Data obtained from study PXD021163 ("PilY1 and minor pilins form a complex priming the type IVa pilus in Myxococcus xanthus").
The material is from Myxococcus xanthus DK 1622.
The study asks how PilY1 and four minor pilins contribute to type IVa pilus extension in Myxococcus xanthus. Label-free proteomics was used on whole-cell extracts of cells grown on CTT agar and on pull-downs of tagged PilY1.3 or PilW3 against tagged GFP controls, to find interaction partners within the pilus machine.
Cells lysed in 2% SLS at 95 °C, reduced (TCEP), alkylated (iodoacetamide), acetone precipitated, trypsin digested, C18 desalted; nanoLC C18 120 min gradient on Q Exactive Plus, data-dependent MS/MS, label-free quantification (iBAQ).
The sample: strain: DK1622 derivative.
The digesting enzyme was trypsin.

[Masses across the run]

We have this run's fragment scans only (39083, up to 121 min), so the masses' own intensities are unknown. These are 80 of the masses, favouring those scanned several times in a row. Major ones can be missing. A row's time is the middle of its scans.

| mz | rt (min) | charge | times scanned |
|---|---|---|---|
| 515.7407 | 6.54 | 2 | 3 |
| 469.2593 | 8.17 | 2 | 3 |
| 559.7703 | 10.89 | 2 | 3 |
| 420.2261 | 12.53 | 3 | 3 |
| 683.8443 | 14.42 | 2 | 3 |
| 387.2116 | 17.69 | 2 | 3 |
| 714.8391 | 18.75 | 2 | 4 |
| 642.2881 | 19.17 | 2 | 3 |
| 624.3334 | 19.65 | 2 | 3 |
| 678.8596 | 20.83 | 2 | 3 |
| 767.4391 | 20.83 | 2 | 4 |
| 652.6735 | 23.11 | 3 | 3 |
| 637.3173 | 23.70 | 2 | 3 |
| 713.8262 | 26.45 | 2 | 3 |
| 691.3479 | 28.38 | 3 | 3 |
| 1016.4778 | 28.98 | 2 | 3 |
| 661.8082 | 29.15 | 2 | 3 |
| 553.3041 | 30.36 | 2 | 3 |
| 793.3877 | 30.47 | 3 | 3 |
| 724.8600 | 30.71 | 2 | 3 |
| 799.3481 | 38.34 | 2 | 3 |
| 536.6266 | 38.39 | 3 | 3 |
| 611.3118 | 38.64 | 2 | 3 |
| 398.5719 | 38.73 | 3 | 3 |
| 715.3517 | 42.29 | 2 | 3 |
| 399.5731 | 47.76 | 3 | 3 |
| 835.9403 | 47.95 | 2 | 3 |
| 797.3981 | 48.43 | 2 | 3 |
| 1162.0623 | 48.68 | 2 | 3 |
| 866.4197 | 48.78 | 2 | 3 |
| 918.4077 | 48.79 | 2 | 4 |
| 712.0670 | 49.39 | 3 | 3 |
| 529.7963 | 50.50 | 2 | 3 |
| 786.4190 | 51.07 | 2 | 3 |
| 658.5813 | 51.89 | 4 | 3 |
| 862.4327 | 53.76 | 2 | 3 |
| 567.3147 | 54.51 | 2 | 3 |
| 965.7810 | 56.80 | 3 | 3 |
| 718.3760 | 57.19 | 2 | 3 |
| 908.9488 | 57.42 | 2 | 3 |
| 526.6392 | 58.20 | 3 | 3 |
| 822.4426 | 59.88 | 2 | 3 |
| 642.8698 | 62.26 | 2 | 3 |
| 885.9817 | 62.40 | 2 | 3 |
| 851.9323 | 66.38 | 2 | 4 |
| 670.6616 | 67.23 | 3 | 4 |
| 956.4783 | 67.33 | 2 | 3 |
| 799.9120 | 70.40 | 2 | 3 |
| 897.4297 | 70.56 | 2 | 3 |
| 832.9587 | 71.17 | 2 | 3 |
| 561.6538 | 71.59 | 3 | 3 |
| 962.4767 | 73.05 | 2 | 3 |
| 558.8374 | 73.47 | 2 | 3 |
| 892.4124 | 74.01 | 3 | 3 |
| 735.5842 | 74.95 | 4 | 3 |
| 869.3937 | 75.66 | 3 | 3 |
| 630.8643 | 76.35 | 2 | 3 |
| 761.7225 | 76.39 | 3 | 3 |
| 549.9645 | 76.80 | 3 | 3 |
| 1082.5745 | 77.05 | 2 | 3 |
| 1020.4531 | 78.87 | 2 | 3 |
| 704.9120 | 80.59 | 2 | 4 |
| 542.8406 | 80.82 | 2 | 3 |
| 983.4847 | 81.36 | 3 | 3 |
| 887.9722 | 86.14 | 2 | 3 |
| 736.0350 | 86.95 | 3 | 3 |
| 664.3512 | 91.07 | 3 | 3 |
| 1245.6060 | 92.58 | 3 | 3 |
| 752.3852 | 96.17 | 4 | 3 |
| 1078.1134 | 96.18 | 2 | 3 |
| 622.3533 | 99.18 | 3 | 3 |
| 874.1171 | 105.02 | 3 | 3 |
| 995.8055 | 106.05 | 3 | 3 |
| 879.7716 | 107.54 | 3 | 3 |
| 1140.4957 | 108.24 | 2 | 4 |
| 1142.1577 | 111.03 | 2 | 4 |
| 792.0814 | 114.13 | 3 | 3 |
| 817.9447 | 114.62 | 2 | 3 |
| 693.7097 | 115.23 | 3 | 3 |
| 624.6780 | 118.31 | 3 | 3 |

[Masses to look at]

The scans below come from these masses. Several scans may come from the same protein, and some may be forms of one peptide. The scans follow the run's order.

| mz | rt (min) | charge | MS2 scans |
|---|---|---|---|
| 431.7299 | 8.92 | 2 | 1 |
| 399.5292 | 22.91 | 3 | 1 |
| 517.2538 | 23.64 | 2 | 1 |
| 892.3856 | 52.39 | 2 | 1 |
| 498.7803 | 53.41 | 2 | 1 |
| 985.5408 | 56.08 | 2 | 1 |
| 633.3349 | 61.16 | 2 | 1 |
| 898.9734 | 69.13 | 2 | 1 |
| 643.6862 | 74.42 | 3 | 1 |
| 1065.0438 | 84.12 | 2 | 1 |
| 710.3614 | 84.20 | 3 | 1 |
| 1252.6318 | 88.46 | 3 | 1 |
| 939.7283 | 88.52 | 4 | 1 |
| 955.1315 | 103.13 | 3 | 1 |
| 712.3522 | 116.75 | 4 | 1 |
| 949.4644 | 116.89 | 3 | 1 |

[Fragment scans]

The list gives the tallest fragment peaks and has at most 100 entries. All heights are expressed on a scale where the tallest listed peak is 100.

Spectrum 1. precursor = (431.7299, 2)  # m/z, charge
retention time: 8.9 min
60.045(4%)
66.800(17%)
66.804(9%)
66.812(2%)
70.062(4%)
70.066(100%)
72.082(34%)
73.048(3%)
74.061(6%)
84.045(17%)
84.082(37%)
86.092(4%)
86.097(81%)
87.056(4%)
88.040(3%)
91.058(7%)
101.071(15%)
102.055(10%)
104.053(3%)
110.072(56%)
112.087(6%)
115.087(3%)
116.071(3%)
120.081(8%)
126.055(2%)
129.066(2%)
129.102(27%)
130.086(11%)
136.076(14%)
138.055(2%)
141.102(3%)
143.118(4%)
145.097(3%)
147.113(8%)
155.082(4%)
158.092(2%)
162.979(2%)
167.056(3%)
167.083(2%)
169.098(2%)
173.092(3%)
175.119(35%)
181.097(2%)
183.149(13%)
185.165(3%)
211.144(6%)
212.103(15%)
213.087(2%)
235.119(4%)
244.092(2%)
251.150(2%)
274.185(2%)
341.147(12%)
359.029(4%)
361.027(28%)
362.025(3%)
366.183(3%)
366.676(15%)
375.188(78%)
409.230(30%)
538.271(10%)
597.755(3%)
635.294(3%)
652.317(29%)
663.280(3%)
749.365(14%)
Peptide matches:
#1 LPNEPHR | 98%
Interpreted peaks:
* 70.07 = immonium P
* 84.05 = immonium E-H2O
* 86.10 = immonium L/I
* 87.06 = immonium N
* 102.06 = immonium E
* 110.07 = immonium H
* 112.09 = immonium R-NH3
* 158.09 = y1-NH3+
* 175.12 = y1+
* 183.15 = a2+
* 211.14 = b2+
* 212.10 = internal-PN
* 235.12 = internal-PH
* 244.09 = internal-NE
* 341.15 = internal-PNE
* 366.18 = y6-H2O++
* 366.68 = y6-NH3++
* 375.19 = y6++
* 409.23 = y3+
* 538.27 = y4+
* 635.29 = y5-NH3+
* 652.32 = y5+
* 749.37 = y6+

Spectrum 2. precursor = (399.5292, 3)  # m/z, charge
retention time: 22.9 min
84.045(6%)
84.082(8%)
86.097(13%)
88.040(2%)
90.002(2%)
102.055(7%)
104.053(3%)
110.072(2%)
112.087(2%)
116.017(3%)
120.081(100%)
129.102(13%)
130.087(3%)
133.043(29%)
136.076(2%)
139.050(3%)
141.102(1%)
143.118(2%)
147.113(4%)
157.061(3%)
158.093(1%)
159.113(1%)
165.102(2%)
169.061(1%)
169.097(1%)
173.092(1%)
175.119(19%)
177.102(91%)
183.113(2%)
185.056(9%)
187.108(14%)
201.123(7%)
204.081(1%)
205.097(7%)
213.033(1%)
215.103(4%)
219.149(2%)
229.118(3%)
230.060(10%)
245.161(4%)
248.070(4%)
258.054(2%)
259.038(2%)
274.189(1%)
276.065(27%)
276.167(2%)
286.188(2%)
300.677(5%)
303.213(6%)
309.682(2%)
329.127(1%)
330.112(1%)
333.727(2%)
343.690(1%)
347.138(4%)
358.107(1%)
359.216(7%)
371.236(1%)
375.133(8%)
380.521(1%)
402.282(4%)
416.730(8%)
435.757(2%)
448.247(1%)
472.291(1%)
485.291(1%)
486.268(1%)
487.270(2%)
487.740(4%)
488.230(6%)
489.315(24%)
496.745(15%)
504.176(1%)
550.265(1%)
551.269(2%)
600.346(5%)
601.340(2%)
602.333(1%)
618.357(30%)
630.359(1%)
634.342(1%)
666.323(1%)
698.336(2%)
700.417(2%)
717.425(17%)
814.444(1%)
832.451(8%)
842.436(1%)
Peptide matches:
#1 GFC[+57.0215]DVESVKR | 99%
Interpreted peaks:
* 84.05 = immonium E-H2O
* 84.08 = immonium K-NH3
* 88.04 = immonium D
* 102.06 = immonium E
* 112.09 = immonium R-NH3
* 120.08 = immonium F
* 133.04 = immonium C(cam)
* 158.09 = y1-NH3+
* 159.11 = internal-SV-CO
* 169.10 = internal-SV-H2O
* 175.12 = y1+
* 177.10 = a2+
* 187.11 = internal-SV
* 201.12 = internal-VE-CO
* 205.10 = b2+
* 215.10 = internal-DV
* 229.12 = internal-VE
* 245.16 = y4++
* 248.07 = internal-C[+57.0215]D-CO
* 276.07 = internal-C[+57.0215]D
* 286.19 = y2-NH3+
* 300.68 = y5-H2O++
* 303.21 = y2+
* 309.68 = y5++
* 359.22 = y6++
* 375.13 = internal-C[+57.0215]DV
* 380.52 = y9+++
* 402.28 = y3+
* 416.73 = y7++
* 472.29 = y4-NH3+
* 487.74 = y8-H2O++
* 488.23 = y8-NH3++
* 489.32 = y4+
* 496.75 = y8++
* 504.18 = internal-C[+57.0215]DVE
* 600.35 = y5-H2O+
* 618.36 = y5+
* 717.43 = y6+
* 814.44 = y7-H2O+
* 832.45 = y7+

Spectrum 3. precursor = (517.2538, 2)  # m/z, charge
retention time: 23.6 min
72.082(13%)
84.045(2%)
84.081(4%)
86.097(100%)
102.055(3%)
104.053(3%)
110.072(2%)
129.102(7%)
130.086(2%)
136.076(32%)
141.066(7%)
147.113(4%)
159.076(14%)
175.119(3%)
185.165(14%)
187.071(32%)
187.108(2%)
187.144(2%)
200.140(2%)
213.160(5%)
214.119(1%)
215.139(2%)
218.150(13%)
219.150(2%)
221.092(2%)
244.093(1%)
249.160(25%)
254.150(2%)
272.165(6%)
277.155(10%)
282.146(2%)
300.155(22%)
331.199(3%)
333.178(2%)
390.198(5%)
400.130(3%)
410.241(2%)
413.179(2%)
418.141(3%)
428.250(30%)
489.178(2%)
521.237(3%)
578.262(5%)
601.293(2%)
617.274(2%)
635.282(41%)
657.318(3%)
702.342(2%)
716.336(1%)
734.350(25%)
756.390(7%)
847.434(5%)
Peptide matches:
#1 GEIVGGMGDAK | 99%
Interpreted peaks:
* 72.08 = immonium V
* 84.05 = immonium E-H2O
* 84.08 = immonium K-NH3
* 86.10 = immonium L/I
* 102.06 = immonium E
* 104.05 = immonium M
* 129.10 = y1-H2O+
* 130.09 = y1-NH3+
* 147.11 = y1+
* 159.08 = a2+
* 185.17 = internal-IV-CO
* 187.07 = b2+
* 200.14 = y2-H2O+
* 213.16 = internal-IV
* 214.12 = internal-VGG
* 218.15 = y2+
* 244.09 = internal-GDA
* 282.15 = b3-H2O+
* 300.16 = b3+
* 333.18 = y3+
* 390.20 = y4+
* 521.24 = y5+
* 578.26 = y6+
* 617.27 = y7-H2O+
* 635.28 = y7+
* 716.34 = y8-H2O+
* 734.35 = y8+
* 847.43 = y9+

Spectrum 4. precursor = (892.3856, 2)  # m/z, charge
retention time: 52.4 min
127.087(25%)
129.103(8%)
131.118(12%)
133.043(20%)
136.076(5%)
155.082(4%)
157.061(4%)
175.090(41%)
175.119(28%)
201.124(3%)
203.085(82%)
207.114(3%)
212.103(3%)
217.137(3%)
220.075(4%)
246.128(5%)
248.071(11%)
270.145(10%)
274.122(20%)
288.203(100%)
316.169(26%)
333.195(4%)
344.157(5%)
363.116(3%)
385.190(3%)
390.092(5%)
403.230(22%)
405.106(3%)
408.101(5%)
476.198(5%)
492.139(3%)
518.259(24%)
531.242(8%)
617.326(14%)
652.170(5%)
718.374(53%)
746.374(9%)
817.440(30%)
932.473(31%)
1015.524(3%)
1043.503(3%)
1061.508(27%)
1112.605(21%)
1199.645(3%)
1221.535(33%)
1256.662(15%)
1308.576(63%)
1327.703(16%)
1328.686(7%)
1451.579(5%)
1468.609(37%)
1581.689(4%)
Peptide matches:
#1 AMIC[+57.0215]SC[+57.0215]EDVTVDDIR | 99%
Interpreted peaks:
* 133.04 = immonium C(cam)
* 175.09 = a2+
* 175.12 = y1+
* 201.12 = internal-VT
* 203.09 = b2+
* 220.08 = internal-C[+57.0215]S-CO
* 246.13 = internal-IC[+57.0215]-CO
* 248.07 = internal-C[+57.0215]S
* 274.12 = internal-IC[+57.0215]
* 288.20 = y2+
* 316.17 = b3+
* 390.09 = internal-C[+57.0215]SC[+57.0215]-H2O
* 403.23 = y3+
* 405.11 = internal-C[+57.0215]ED
* 408.10 = internal-C[+57.0215]SC[+57.0215]
* 476.20 = b4+
* 492.14 = internal-SC[+57.0215]ED
* 518.26 = y4+
* 617.33 = y5+
* 718.37 = y6+
* 817.44 = y7+
* 932.47 = y8+
* 1043.50 = y9-H2O+
* 1061.51 = y9+
* 1221.54 = y10+
* 1308.58 = y11+
* 1451.58 = y12-NH3+
* 1468.61 = y12+
* 1581.69 = y13+
Probable co-eluting peptide: ATGNIAGSPGLVGTGIAGDR, 2+, precursor 892.47. Ions: b4+ 344.16, y12+ 1112.61, y13+ 1199.65, y14+ 1256.66, y15+ 1327.70

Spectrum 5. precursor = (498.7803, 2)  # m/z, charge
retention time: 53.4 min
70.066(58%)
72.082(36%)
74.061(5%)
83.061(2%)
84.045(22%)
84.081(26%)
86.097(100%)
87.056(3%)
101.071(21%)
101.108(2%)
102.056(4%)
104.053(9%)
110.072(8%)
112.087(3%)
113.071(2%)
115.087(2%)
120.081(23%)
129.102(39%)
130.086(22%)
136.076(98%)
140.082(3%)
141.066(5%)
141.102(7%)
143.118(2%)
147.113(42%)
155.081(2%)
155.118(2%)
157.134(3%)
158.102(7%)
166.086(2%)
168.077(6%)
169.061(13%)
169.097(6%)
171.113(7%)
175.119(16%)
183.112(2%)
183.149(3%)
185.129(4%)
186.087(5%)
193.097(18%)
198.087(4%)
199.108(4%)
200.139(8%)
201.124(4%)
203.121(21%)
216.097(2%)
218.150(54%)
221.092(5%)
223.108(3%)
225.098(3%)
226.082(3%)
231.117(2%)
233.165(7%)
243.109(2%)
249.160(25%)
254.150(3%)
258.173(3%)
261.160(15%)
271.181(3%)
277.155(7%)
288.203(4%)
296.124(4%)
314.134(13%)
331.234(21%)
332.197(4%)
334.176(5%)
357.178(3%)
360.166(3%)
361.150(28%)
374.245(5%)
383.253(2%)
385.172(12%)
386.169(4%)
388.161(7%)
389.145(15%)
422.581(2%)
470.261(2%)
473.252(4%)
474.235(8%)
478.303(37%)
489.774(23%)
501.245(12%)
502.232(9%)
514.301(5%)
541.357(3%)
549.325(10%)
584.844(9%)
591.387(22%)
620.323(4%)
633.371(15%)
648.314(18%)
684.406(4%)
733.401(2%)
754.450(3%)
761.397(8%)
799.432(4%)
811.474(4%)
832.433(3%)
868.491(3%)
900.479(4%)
Peptide matches:
#1 QGGYIFLAK | 99%
Interpreted peaks:
* 84.05 = immonium Q-NH3
* 84.08 = immonium K-NH3
* 86.10 = immonium L/I
* 101.07 = a1+
* 101.11 = immonium K
* 120.08 = immonium F
* 129.10 = y1-H2O+
* 130.09 = y1-NH3+
* 136.08 = immonium Y
* 147.11 = y1+
* 157.13 = internal-LA-CO
* 168.08 = b2-H2O+
* 169.06 = b2-NH3+
* 185.13 = internal-LA
* 186.09 = b2+
* 193.10 = internal-GY-CO
* 200.14 = y2-H2O+
* 201.12 = y2-NH3+
* 218.15 = y2+
* 221.09 = internal-GY
* 225.10 = b3-H2O+
* 226.08 = b3-NH3+
* 233.17 = internal-IF-CO
* 243.11 = b3+
* 249.16 = internal-YI-CO
* 261.16 = internal-IF
* 277.16 = internal-YI
* 331.23 = y3+
* 332.20 = internal-FLA
* 334.18 = internal-GYI
* 374.25 = internal-IFL
* 388.16 = b4-H2O+
* 389.15 = b4-NH3+
* 478.30 = y4+
* 489.77 = precursor-H2O++
* 501.25 = b5-H2O+
* 502.23 = b5-NH3+
* 591.39 = y5+
* 648.31 = b6-H2O+
* 754.45 = y6+
* 761.40 = b7-H2O+
* 811.47 = y7+
* 832.43 = b8-H2O+
* 868.49 = y8+

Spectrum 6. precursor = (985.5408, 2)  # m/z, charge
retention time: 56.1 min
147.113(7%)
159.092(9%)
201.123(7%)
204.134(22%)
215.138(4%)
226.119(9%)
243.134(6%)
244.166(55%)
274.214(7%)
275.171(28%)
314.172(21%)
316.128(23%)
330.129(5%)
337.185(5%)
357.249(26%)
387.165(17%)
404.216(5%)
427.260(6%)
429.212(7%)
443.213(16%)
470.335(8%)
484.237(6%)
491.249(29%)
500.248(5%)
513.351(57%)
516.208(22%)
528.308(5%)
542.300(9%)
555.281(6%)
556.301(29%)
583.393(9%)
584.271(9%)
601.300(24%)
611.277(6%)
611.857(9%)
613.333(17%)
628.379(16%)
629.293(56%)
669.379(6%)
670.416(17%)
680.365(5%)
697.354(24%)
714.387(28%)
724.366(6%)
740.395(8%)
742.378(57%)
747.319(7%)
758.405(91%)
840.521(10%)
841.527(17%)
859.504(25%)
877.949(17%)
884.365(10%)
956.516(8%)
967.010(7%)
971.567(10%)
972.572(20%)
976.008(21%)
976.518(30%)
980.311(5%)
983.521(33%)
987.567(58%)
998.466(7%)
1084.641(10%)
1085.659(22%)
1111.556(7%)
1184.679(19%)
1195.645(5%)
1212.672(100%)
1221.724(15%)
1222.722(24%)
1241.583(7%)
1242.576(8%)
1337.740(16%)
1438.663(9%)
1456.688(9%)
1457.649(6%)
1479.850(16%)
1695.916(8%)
Peptide matches:
#1 RVIITFEQPQPGLSEAGK | 99%
Interpreted peaks:
* 147.11 = y1+
* 204.13 = y2+
* 275.17 = y3+
* 404.22 = y4+
* 491.25 = y5+
* 555.28 = internal-PGLSEA
* 556.30 = y11++
* 583.39 = b5+
* 740.40 = y8-H2O+
* 758.41 = y8+
* 859.50 = b7+
* 983.52 = y10+
* 987.57 = b8+
* 1184.68 = a10+
* 1195.65 = b10-NH3+
* 1212.67 = b10+
* 1479.85 = b13+
* 1695.92 = b15+

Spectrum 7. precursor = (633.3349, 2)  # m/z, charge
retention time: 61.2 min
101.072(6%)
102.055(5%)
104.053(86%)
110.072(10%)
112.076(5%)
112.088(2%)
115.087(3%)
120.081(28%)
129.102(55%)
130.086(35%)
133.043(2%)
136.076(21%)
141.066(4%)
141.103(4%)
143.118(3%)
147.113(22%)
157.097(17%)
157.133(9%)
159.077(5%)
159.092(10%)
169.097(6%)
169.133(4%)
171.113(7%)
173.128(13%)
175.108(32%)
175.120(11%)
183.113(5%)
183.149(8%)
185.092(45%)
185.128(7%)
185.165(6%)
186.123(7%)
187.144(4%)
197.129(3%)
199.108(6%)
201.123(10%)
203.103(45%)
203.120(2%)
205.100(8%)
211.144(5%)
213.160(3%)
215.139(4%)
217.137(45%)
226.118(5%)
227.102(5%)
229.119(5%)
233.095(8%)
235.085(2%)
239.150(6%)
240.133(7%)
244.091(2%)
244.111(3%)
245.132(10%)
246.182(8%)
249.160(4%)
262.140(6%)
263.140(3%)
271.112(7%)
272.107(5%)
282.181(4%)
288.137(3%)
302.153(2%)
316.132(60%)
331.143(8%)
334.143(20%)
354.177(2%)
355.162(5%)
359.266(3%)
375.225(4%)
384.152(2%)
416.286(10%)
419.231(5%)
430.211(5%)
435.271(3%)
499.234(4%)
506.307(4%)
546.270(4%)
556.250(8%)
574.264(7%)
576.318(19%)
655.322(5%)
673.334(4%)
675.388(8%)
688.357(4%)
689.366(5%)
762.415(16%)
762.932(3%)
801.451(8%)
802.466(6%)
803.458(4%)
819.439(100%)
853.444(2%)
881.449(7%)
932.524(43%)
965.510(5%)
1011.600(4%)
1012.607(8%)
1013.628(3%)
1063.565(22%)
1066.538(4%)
Peptide matches:
#1 TTMIGSVC[+57.0215]GLVK | 99%
Interpreted peaks:
* 104.05 = immonium M
* 129.10 = y1-H2O+
* 130.09 = y1-NH3+
* 133.04 = immonium C(cam)
* 143.12 = internal-IG-CO
* 147.11 = y1+
* 171.11 = internal-IG
* 175.11 = a2+
* 185.09 = b2-H2O+
* 185.17 = internal-LV-CO
* 203.10 = b2+
* 205.10 = internal-TM-CO
* 213.16 = internal-LV
* 217.14 = internal-MI-CO
* 233.10 = internal-TM
* 245.13 = internal-MI
* 246.18 = y2+
* 302.15 = internal-MIG
* 316.13 = b3-H2O+
* 331.14 = internal-C[+57.0215]GL
* 334.14 = b3+
* 359.27 = y3+
* 416.29 = y4+
* 430.21 = internal-VC[+57.0215]GL
* 576.32 = y5+
* 675.39 = y6+
* 762.42 = y7+
* 819.44 = y8+
* 932.52 = y9+
* 1063.57 = y10+

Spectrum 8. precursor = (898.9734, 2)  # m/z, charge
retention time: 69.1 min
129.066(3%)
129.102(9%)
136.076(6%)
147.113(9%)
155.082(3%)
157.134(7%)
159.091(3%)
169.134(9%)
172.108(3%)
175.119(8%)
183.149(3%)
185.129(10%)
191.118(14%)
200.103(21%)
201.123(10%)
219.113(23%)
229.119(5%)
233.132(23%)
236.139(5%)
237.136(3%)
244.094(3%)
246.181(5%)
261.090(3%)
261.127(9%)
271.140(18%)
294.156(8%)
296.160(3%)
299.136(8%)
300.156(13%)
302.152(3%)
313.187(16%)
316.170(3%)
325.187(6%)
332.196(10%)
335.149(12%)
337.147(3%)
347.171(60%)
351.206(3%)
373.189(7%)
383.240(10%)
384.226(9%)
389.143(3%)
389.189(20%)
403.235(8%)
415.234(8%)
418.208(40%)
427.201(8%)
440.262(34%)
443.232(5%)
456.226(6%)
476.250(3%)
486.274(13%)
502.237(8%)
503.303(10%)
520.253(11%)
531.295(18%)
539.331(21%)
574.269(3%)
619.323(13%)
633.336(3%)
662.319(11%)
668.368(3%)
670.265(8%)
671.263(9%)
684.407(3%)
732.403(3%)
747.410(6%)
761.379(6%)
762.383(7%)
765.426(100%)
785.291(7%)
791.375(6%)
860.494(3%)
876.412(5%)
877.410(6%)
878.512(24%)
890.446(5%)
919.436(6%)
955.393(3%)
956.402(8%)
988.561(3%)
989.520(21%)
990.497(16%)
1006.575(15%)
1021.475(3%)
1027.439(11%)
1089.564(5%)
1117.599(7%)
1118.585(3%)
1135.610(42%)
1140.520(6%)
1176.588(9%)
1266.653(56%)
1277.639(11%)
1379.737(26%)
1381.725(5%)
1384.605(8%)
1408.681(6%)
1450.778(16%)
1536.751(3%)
Peptide matches:
#1 FAQALMEQLPEVGHVK | 99%
Interpreted peaks:
* 129.10 = y1-H2O+
* 147.11 = y1+
* 172.11 = internal-AQ-CO
* 191.12 = a2+
* 200.10 = internal-AQ
* 201.12 = internal-EV-CO
* 219.11 = b2+
* 229.12 = internal-EV
* 237.14 = internal-HV
* 246.18 = y2+
* 261.09 = internal-ME
* 271.14 = internal-AQA
* 294.16 = internal-VGH
* 313.19 = internal-QAL
* 316.17 = internal-ALM
* 347.17 = b3+
* 383.24 = y3+
* 384.23 = internal-AQAL
* 418.21 = b4+
* 440.26 = y4+
* 502.24 = internal-LMEQ
* 520.25 = internal-PEVGH
* 531.30 = b5+
* 539.33 = y5+
* 619.32 = internal-PEVGHV
* 668.37 = y6+
* 747.41 = y7-H2O+
* 765.43 = y7+
* 791.38 = b7+
* 860.49 = y8-H2O+
* 878.51 = y8+
* 919.44 = b8+
* 988.56 = y9-H2O+
* 1006.58 = y9+
* 1117.60 = y10-H2O+
* 1118.59 = y10-NH3+
* 1135.61 = y10+
* 1266.65 = y11+
* 1379.74 = y12+
* 1450.78 = y13+
Probable co-eluting peptide: ALDINQLAAVDGYDC[+57.0215]R, 2+, precursor 897.43. Ions: y1+ 175.12, b2+ 185.13, b3+ 300.16, y2+ 335.15, y5+ 670.27, y6+ 785.29, y8+ 955.39

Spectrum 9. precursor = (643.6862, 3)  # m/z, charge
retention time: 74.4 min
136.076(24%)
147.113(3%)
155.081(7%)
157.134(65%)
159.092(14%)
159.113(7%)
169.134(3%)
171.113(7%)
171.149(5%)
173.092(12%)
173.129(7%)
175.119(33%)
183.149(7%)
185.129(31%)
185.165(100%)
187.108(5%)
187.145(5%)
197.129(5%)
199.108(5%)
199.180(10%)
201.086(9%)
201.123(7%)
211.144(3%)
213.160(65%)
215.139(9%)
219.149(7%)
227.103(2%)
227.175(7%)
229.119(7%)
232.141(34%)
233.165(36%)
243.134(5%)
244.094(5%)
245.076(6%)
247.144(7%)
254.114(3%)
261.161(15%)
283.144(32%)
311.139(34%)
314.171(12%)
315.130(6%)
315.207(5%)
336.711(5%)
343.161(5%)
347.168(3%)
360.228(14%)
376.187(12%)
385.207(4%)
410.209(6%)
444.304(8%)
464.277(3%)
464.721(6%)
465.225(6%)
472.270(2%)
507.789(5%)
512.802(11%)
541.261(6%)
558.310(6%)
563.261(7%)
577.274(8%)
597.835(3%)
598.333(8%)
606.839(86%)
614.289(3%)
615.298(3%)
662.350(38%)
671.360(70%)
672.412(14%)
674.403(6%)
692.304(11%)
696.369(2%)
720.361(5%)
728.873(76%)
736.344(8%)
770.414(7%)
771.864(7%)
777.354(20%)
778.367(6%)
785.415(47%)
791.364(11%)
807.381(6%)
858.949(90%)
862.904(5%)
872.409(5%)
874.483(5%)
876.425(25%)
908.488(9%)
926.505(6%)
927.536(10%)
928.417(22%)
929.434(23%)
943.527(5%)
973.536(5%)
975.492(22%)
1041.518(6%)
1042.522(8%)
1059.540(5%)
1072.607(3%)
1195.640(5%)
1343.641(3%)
Peptide matches:
#1 LVFLDEPTAGVDVELRR | 99%
Interpreted peaks:
* 155.08 = internal-TA-H2O
* 171.11 = internal-PT-CO
* 173.09 = internal-TA
* 175.12 = y1+
* 185.17 = a2+
* 199.11 = internal-PT
* 201.12 = internal-LD-CO
* 213.16 = b2+
* 215.14 = internal-EL-CO
* 219.15 = internal-VF-CO
* 227.10 = internal-EP
* 229.12 = internal-LD
* 233.17 = internal-FL-CO
* 243.13 = internal-EL
* 245.08 = internal-DE
* 247.14 = internal-VF
* 261.16 = internal-FL
* 336.71 = y5++
* 343.16 = internal-AGVD
* 360.23 = b3+
* 376.19 = internal-FLD
* 444.30 = y3+
* 472.27 = y8++
* 507.79 = y9++
* 541.26 = internal-PTAGVD
* 558.31 = y10++
* 597.84 = y11-H2O++
* 606.84 = y11++
* 662.35 = y12-H2O++
* 671.36 = y12++
* 672.41 = y5+
* 720.36 = y13-NH3++
* 728.87 = y13++
* 770.41 = y6-NH3+
* 785.42 = y14++
* 858.95 = y15++
* 908.49 = y16++
* 926.51 = y8-NH3+
* 943.53 = y8+
* 1195.64 = y11-NH3+
Probable co-eluting peptide: AIEAAGADWIHVDVMDGR, 3+, precursor 642.65. Ions: b2+ 185.13, y2+ 232.14, b3+ 314.17, y3+ 347.17, b4+ 385.21, y5+ 577.27, y6+ 692.30, y9+ 1041.52

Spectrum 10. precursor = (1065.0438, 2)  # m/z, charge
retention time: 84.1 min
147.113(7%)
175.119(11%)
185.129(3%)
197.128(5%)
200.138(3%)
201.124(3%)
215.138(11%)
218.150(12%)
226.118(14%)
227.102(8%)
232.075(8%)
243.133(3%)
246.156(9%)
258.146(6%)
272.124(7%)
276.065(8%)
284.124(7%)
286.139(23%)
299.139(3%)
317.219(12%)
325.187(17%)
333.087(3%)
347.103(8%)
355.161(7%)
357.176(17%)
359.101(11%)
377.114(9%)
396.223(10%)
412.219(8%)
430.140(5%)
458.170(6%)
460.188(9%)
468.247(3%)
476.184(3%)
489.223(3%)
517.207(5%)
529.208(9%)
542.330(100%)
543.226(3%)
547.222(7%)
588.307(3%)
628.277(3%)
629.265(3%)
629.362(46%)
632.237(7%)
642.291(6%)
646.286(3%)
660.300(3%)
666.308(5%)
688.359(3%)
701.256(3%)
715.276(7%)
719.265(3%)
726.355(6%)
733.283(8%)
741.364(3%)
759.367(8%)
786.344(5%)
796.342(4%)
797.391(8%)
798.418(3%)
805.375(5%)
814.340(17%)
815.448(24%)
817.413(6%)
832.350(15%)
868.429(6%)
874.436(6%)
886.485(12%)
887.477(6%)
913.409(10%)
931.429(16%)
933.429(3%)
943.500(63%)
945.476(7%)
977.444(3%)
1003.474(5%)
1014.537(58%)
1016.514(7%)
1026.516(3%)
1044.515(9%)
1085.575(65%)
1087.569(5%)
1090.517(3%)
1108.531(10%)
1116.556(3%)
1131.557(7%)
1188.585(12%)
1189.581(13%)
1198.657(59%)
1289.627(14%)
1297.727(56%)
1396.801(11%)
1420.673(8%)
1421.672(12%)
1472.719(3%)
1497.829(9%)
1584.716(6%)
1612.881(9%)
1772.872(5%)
Peptide matches:
#1 GDIAC[+57.0215]DTVVLAAGAWSPQVAK | 99%
Interpreted peaks:
* 147.11 = y1+
* 185.13 = internal-IA
* 200.14 = y2-H2O+
* 201.12 = y2-NH3+
* 218.15 = y2+
* 226.12 = internal-PQ
* 232.08 = internal-AC[+57.0215]
* 258.15 = a3+
* 276.07 = internal-C[+57.0215]D
* 286.14 = b3+
* 317.22 = y3+
* 325.19 = internal-PQV
* 347.10 = internal-AC[+57.0215]D
* 357.18 = b4+
* 359.10 = internal-C[+57.0215]DT-H2O
* 377.11 = internal-C[+57.0215]DT
* 396.22 = internal-PQVA
* 412.22 = internal-SPQV
* 460.19 = internal-DIAC[+57.0215]
* 476.18 = internal-C[+57.0215]DTV
* 517.21 = b5+
* 542.33 = y5+
* 629.36 = y6+
* 632.24 = b6+
* 715.28 = b7-H2O+
* 733.28 = b7+
* 798.42 = y7-NH3+
* 814.34 = b8-H2O+
* 815.45 = y7+
* 832.35 = b8+
* 886.49 = y8+
* 913.41 = b9-H2O+
* 931.43 = b9+
* 943.50 = y9+
* 1014.54 = y10+
* 1016.51 = a10+
* 1044.52 = b10+
* 1085.58 = y11+
* 1198.66 = y12+
* 1297.73 = y13+
* 1396.80 = y14+
* 1497.83 = y15+
* 1612.88 = y16+

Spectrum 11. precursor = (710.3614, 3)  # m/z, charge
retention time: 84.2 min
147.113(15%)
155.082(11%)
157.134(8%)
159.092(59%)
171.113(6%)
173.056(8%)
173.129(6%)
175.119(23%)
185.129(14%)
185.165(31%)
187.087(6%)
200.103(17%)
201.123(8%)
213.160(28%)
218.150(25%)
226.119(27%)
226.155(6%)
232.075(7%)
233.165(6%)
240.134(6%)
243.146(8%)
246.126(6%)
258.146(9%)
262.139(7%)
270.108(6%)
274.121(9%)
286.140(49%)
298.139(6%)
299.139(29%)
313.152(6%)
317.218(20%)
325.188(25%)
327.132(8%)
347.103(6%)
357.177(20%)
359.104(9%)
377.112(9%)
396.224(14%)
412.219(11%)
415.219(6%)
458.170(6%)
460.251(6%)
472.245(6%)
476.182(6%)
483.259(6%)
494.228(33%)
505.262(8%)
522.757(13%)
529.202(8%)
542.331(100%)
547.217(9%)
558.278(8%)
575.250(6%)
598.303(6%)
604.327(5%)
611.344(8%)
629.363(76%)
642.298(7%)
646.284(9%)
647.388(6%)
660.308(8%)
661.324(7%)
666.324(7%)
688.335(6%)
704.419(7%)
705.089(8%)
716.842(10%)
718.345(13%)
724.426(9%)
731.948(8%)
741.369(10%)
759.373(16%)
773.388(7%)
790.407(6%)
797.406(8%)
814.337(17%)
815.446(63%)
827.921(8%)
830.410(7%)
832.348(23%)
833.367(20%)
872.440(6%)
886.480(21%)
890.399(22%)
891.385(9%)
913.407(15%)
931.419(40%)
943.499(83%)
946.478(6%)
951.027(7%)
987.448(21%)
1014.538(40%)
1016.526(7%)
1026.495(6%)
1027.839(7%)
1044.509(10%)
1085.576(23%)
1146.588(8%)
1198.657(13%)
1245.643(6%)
The same neutral mass as scan 10, at another charge and at about the same time. Shared peaks include scan 10's y5+, y6+, y7+, y8+, y9+, y10+, y11+ and y12+.
Peptide matches:
#1 GDIAC[+57.0215]DTVVLAAGAWSPQVAK | 99%
Interpreted peaks:
* 147.11 = y1+
* 157.13 = internal-IA-CO
* 159.09 = immonium W
* 171.11 = internal-VA
* 173.06 = b2+
* 185.13 = internal-IA
* 200.10 = internal-AAG
* 201.12 = y2-NH3+
* 218.15 = y2+
* 226.12 = internal-PQ
* 232.08 = internal-AC[+57.0215]
* 246.13 = internal-WS-CO
* 258.15 = a3+
* 274.12 = internal-WS
* 286.14 = b3+
* 313.15 = internal-SPQ
* 317.22 = y3+
* 325.19 = internal-PQV
* 347.10 = internal-AC[+57.0215]D
* 357.18 = b4+
* 359.10 = internal-C[+57.0215]DT-H2O
* 377.11 = internal-C[+57.0215]DT
* 396.22 = internal-PQVA
* 412.22 = internal-SPQV
* 415.22 = internal-DTVV
* 476.18 = internal-C[+57.0215]DTV
* 542.33 = y5+
* 629.36 = y6+
* 814.34 = b8-H2O+
* 815.45 = y7+
* 832.35 = b8+
* 886.48 = y8+
* 913.41 = b9-H2O+
* 931.42 = b9+
* 943.50 = y9+
* 1014.54 = y10+
* 1026.50 = b10-H2O+
* 1044.51 = b10+
* 1085.58 = y11+
* 1198.66 = y12+
Probable co-eluting peptide: VLVDANLGWFHQTASTLPGDGSNLGDR, 4+, precursor 710.86. Ions: y1+ 175.12, b2+ 213.16, y4+ 460.25, y6+ 661.32, y7+ 718.35, y9+ 890.40, y10+ 987.45

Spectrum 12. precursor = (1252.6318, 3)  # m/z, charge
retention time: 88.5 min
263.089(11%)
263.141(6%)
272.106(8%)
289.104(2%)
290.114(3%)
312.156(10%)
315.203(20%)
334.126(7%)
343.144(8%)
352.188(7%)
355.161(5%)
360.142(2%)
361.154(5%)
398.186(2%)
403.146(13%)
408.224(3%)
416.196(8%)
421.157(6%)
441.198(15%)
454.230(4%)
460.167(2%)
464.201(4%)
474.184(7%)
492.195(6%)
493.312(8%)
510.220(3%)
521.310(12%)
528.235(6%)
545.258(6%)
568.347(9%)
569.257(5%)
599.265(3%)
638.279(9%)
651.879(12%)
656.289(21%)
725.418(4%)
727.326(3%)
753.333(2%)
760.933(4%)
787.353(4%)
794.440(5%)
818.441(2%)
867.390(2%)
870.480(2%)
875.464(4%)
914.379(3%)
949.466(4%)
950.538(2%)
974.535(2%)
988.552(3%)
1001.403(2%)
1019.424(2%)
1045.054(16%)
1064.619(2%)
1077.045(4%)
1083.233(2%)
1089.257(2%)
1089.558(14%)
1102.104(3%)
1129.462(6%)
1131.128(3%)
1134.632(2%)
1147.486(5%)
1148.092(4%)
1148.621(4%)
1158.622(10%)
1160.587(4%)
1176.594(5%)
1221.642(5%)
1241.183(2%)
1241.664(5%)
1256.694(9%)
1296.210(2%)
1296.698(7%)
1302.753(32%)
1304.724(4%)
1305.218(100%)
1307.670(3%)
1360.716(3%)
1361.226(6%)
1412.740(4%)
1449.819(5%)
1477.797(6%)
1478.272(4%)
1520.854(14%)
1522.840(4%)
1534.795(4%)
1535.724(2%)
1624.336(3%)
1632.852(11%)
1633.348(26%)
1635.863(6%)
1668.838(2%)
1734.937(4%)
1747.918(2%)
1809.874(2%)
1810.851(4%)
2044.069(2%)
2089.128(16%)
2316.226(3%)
Peptide matches:
#1 MMASAPVDESQPPVGGLPQEVDAFPAALRPEGPVPAK | 99%
Interpreted peaks:
* 263.09 = b2+
* 272.11 = internal-MAS-H2O
* 290.11 = internal-MAS
* 312.16 = internal-PVD
* 315.20 = y3+
* 334.13 = b3+
* 355.16 = internal-PQE
* 361.15 = internal-MASA
* 403.15 = b4-H2O+
* 408.22 = internal-PPVGG
* 421.16 = b4+
* 441.20 = internal-PVDE
* 454.23 = internal-PQEV
* 460.17 = internal-DESQ
* 464.20 = a5+
* 474.18 = b5-H2O+
* 492.20 = b5+
* 521.31 = internal-PPVGGL
* 568.35 = y6+
* 569.26 = internal-PQEVD
* 651.88 = y13++
* 656.29 = internal-PVDESQ
* 725.42 = y14++
* 760.93 = y15++
* 794.44 = y8+
* 818.44 = y16++
* 914.38 = b9-H2O+
* 950.54 = y9+
* 1001.40 = b10-H2O+
* 1019.42 = b10+
* 1045.05 = y20++
* 1129.46 = b11-H2O+
* 1147.49 = b11+
* 1158.62 = y23++
* 1256.69 = y25++
* 1296.21 = y26-H2O++
* 1296.70 = y26-NH3++
* 1302.75 = y13+
* 1305.22 = y26++
* 1360.72 = y27-NH3++
* 1361.23 = y27-NH3++ M+1
* 1412.74 = y28++
* 1449.82 = y14+
* 1520.85 = y15+
* 1534.80 = y30++
* 1624.34 = y32-NH3++
* 1632.85 = y32++
* 1633.35 = y32++ M+1
* 1635.86 = y16+
* 1734.94 = y17+
* 2089.13 = y20+
* 2316.23 = y23+

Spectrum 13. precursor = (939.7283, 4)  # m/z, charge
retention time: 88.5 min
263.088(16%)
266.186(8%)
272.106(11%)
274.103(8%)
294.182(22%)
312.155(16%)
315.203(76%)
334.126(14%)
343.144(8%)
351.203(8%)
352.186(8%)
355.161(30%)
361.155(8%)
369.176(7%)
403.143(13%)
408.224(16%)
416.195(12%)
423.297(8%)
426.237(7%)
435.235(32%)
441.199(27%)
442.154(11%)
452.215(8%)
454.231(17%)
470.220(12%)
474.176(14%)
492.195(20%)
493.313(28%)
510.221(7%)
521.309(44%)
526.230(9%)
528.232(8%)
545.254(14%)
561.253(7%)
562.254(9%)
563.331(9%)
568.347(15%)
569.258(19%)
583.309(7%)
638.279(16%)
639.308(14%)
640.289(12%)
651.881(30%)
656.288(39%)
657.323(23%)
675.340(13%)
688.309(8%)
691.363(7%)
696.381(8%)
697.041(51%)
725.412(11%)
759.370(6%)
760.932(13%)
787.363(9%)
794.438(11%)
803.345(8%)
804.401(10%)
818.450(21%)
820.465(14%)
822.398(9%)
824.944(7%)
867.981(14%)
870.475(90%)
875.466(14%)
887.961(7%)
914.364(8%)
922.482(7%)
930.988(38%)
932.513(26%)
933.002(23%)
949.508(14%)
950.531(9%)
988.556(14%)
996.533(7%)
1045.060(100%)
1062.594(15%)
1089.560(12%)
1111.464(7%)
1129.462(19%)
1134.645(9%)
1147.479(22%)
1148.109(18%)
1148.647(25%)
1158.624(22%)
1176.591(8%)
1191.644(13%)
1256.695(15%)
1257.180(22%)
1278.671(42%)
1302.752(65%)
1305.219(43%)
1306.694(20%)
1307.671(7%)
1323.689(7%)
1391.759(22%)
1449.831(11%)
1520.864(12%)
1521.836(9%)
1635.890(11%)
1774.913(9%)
Same neutral mass as scan 12, at another charge and at about the same time. Shared peaks include scan 12's y15+, y15++, y16+, y16++, y20++, y23++, y25++ and y26++.
Peptide matches:
#1 MMASAPVDESQPPVGGLPQEVDAFPAALRPEGPVPAK | 99%
Interpreted peaks:
* 263.09 = b2+
* 294.18 = internal-PPV
* 312.16 = internal-PVD
* 315.20 = y3+
* 334.13 = b3+
* 351.20 = internal-PPVG
* 355.16 = internal-PQE
* 361.16 = internal-MASA
* 403.14 = b4-H2O+
* 408.22 = internal-PPVGG
* 441.20 = internal-PVDE
* 454.23 = internal-PQEV
* 492.20 = b5+
* 521.31 = internal-PPVGGL
* 528.23 = internal-PVDES
* 568.35 = y6+
* 569.26 = internal-PQEVD
* 651.88 = y13++
* 656.29 = internal-PVDESQ
* 688.31 = b7+
* 697.04 = y20+++
* 725.41 = y14++
* 760.93 = y15++
* 794.44 = y8+
* 803.35 = b8+
* 818.45 = y16++
* 867.98 = y17++
* 870.48 = y26+++
* 932.51 = y18++
* 996.53 = y19++
* 1045.06 = y20++
* 1129.46 = b11-H2O+
* 1147.48 = b11+
* 1158.62 = y23++
* 1256.70 = y25++
* 1302.75 = y13+
* 1305.22 = y26++
* 1449.83 = y14+
* 1520.86 = y15+
* 1635.89 = y16+

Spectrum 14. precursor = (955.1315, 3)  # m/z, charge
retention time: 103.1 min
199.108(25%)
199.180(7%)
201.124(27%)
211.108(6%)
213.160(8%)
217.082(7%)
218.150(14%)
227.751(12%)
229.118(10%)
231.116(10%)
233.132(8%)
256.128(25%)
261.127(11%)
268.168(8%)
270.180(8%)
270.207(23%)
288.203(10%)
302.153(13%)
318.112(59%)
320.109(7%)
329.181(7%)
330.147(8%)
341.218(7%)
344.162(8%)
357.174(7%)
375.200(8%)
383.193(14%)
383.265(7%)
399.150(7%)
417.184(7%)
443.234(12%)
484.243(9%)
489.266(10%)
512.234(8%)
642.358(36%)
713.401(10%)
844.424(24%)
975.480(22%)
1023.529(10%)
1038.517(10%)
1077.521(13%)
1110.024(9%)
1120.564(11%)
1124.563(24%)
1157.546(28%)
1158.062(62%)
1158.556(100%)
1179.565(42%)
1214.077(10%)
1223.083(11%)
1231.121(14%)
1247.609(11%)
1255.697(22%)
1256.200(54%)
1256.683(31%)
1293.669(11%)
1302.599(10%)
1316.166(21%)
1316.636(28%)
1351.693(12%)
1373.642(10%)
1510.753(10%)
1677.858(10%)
Peptide matches:
#1 TPGLDNLLQM[+15.9949]SGFVGHGFMMAPAVAER selected as M+1 | 90%
Interpreted peaks:
* 199.11 = b2+
* 256.13 = b3+
* 268.17 = internal-PGL
* 341.22 = internal-NLL
* 375.20 = y3+
* 383.19 = internal-PGLD
* 484.24 = b5+
* 642.36 = y6+
* 713.40 = y7+
* 844.42 = y8+
* 975.48 = y9+
* 1179.57 = y11+
* 1247.61 = y23++
* 1316.64 = y12+
* 1373.64 = y13+

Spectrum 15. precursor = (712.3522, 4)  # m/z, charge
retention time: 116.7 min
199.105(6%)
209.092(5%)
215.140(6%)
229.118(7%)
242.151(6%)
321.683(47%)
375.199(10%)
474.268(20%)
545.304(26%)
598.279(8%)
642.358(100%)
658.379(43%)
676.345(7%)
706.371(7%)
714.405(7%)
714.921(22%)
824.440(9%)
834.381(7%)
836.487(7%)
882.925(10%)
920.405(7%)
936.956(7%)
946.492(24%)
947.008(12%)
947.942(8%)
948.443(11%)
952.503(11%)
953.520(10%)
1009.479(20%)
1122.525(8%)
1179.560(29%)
Peptide matches:
#1 TPGLDNLLQMSGFVGHGFMMAPAVAER | 90%
Interpreted peaks:
* 199.11 = b2+
* 229.12 = internal-LD
* 242.15 = internal-LQ
* 321.68 = y6++
* 375.20 = y3+
* 474.27 = y4+
* 545.30 = y5+
* 598.28 = b6+
* 642.36 = y6+
* 824.44 = b8+
* 947.94 = y18++
* 948.44 = y18++ M+1
* 952.50 = b9+
* 1122.53 = y10+
* 1179.56 = y11+

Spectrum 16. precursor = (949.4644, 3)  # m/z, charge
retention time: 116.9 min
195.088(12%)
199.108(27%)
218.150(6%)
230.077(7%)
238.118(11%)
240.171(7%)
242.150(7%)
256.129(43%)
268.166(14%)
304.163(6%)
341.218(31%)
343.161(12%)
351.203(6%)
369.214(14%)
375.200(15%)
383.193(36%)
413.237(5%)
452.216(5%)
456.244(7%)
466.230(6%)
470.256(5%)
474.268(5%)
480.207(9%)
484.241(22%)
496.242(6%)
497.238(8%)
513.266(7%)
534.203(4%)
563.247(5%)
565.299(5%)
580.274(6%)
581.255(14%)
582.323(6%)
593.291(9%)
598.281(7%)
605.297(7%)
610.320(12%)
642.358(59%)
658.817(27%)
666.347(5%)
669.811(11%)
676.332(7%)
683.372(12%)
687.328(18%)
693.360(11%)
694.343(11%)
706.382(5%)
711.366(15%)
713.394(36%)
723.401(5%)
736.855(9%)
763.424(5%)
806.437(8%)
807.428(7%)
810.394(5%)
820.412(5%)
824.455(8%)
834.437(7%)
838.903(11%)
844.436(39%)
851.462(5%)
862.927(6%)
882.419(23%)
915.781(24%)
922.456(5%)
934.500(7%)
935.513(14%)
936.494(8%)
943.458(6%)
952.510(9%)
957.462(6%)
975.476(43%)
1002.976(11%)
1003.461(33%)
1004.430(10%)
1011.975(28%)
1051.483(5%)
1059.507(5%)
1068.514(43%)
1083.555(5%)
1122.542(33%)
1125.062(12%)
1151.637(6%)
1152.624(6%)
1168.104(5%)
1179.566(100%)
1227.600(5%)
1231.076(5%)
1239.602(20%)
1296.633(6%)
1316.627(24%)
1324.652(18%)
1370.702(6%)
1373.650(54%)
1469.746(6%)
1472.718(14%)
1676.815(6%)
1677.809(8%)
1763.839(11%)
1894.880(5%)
Same neutral mass as scan 15, in a different charge state and at about the same time. Shared peaks include that scan's b6+, b8+, b9+, y3+, y4+, y6+, y10+ and y11+.
Peptide matches:
#1 TPGLDNLLQMSGFVGHGFMMAPAVAER | 99%
Interpreted peaks:
* 195.09 = internal-GH
* 199.11 = b2+
* 230.08 = internal-DN
* 238.12 = b3-H2O+
* 242.15 = internal-LQ
* 256.13 = b3+
* 268.17 = internal-PGL
* 304.16 = y2+
* 341.22 = a4+
* 343.16 = internal-LDN
* 351.20 = b4-H2O+
* 369.21 = b4+
* 375.20 = y3+
* 383.19 = internal-PGLD
* 456.24 = a5+
* 466.23 = b5-H2O+
* 474.27 = y4+
* 484.24 = b5+
* 497.24 = internal-PGLDN
* 580.27 = b6-H2O+
* 581.26 = b6-NH3+
* 598.28 = b6+
* 610.32 = internal-PGLDNL
* 642.36 = y6+
* 658.82 = y12++
* 683.37 = a7+
* 687.33 = y13++
* 693.36 = b7-H2O+
* 694.34 = b7-NH3+
* 711.37 = b7+
* 713.39 = y7+
* 736.86 = y14++
* 806.44 = b8-H2O+
* 807.43 = b8-NH3+
* 810.39 = y15++
* 824.46 = b8+
* 838.90 = y16++
* 844.44 = y8+
* 862.93 = b17++
* 882.42 = y17++
* 915.78 = y26+++
* 934.50 = b9-H2O+
* 943.46 = precursor-H2O+++
* 952.51 = b9+
* 957.46 = y9-H2O+
* 975.48 = y9+
* 1002.98 = y19-H2O++
* 1003.46 = y19-NH3++
* 1011.98 = y19++
* 1059.51 = y20-H2O++
* 1068.51 = y20++
* 1083.56 = b10+
* 1122.54 = y10+
* 1125.06 = y21++
* 1179.57 = y11+
* 1227.60 = b12+
* 1231.08 = y23-NH3++
* 1239.60 = y23++
* 1316.63 = y12+
* 1324.65 = y25++
* 1373.65 = y13+
* 1472.72 = y14+
* 1676.82 = y16+
* 1677.81 = y16+ M+1
* 1763.84 = y17+
* 1894.88 = y18+

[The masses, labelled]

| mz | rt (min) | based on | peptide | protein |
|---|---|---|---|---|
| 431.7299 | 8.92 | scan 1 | LPNEPHR | Sarcosine oxidase, beta subunit family protein (Q1D5D0) |
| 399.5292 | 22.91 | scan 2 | GFC[+57.0215]DVESVKR | Sarcosine oxidase, beta subunit family protein (Q1D5D0) |
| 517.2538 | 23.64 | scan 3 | GEIVGGMGDAK | Sarcosine oxidase, beta subunit family protein (Q1D5D0) |
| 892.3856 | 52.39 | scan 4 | AMIC[+57.0215]SC[+57.0215]EDVTVDDIR | Sarcosine oxidase, beta subunit family protein (Q1D5D0) |
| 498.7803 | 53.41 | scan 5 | QGGYIFLAK | Sarcosine oxidase, beta subunit family protein (Q1D5D0) |
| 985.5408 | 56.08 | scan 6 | RVIITFEQPQPGLSEAGK | ABC transporter, ATP-binding protein (Q1DEV0) |
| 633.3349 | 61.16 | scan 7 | TTMIGSVC[+57.0215]GLVK | ABC transporter, ATP-binding protein (Q1DEV0) |
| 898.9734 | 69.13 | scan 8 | FAQALMEQLPEVGHVK | Sarcosine oxidase, beta subunit family protein (Q1D5D0) |
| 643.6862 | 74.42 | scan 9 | LVFLDEPTAGVDVELRR | ABC transporter, ATP-binding protein (Q1DEV0) |
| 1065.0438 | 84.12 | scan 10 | GDIAC[+57.0215]DTVVLAAGAWSPQVAK | Sarcosine oxidase, beta subunit family protein (Q1D5D0) |
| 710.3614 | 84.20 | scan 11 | GDIAC[+57.0215]DTVVLAAGAWSPQVAK | Sarcosine oxidase, beta subunit family protein (Q1D5D0) |
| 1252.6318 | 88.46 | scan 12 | MMASAPVDESQPPVGGLPQEVDAFPAALRPEGPVPAK | Sarcosine oxidase, beta subunit family protein (Q1D5D0) |
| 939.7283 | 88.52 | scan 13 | MMASAPVDESQPPVGGLPQEVDAFPAALRPEGPVPAK | Sarcosine oxidase, beta subunit family protein (Q1D5D0) |
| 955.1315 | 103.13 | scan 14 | TPGLDNLLQM[+15.9949]SGFVGHGFMMAPAVAER selected as M+1 | Sarcosine oxidase, beta subunit family protein (Q1D5D0) |
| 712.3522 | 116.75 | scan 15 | TPGLDNLLQMSGFVGHGFMMAPAVAER | Sarcosine oxidase, beta subunit family protein (Q1D5D0) |
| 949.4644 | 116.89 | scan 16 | TPGLDNLLQMSGFVGHGFMMAPAVAER | Sarcosine oxidase, beta subunit family protein (Q1D5D0) |

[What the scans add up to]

- Scans 1, 2, 3, 4, 5, 8, 10, 11, 12, 13, 14, 15 and 16: 9 peptides of Sarcosine oxidase, beta subunit family protein (MXAN_3963, Q1D5D0). These scans cover residues 4-18, 24-33, 82-118, 200-208, 306-326, 332-338, 370-380, 397-412 and 434-460 of its 505 residues.
- Scans 6, 7 and 9: 3 peptides of ABC transporter, ATP-binding protein (MXAN_0554, Q1DEV0). These scans cover residues 45-56, 155-171 and 229-246 of its 310 residues.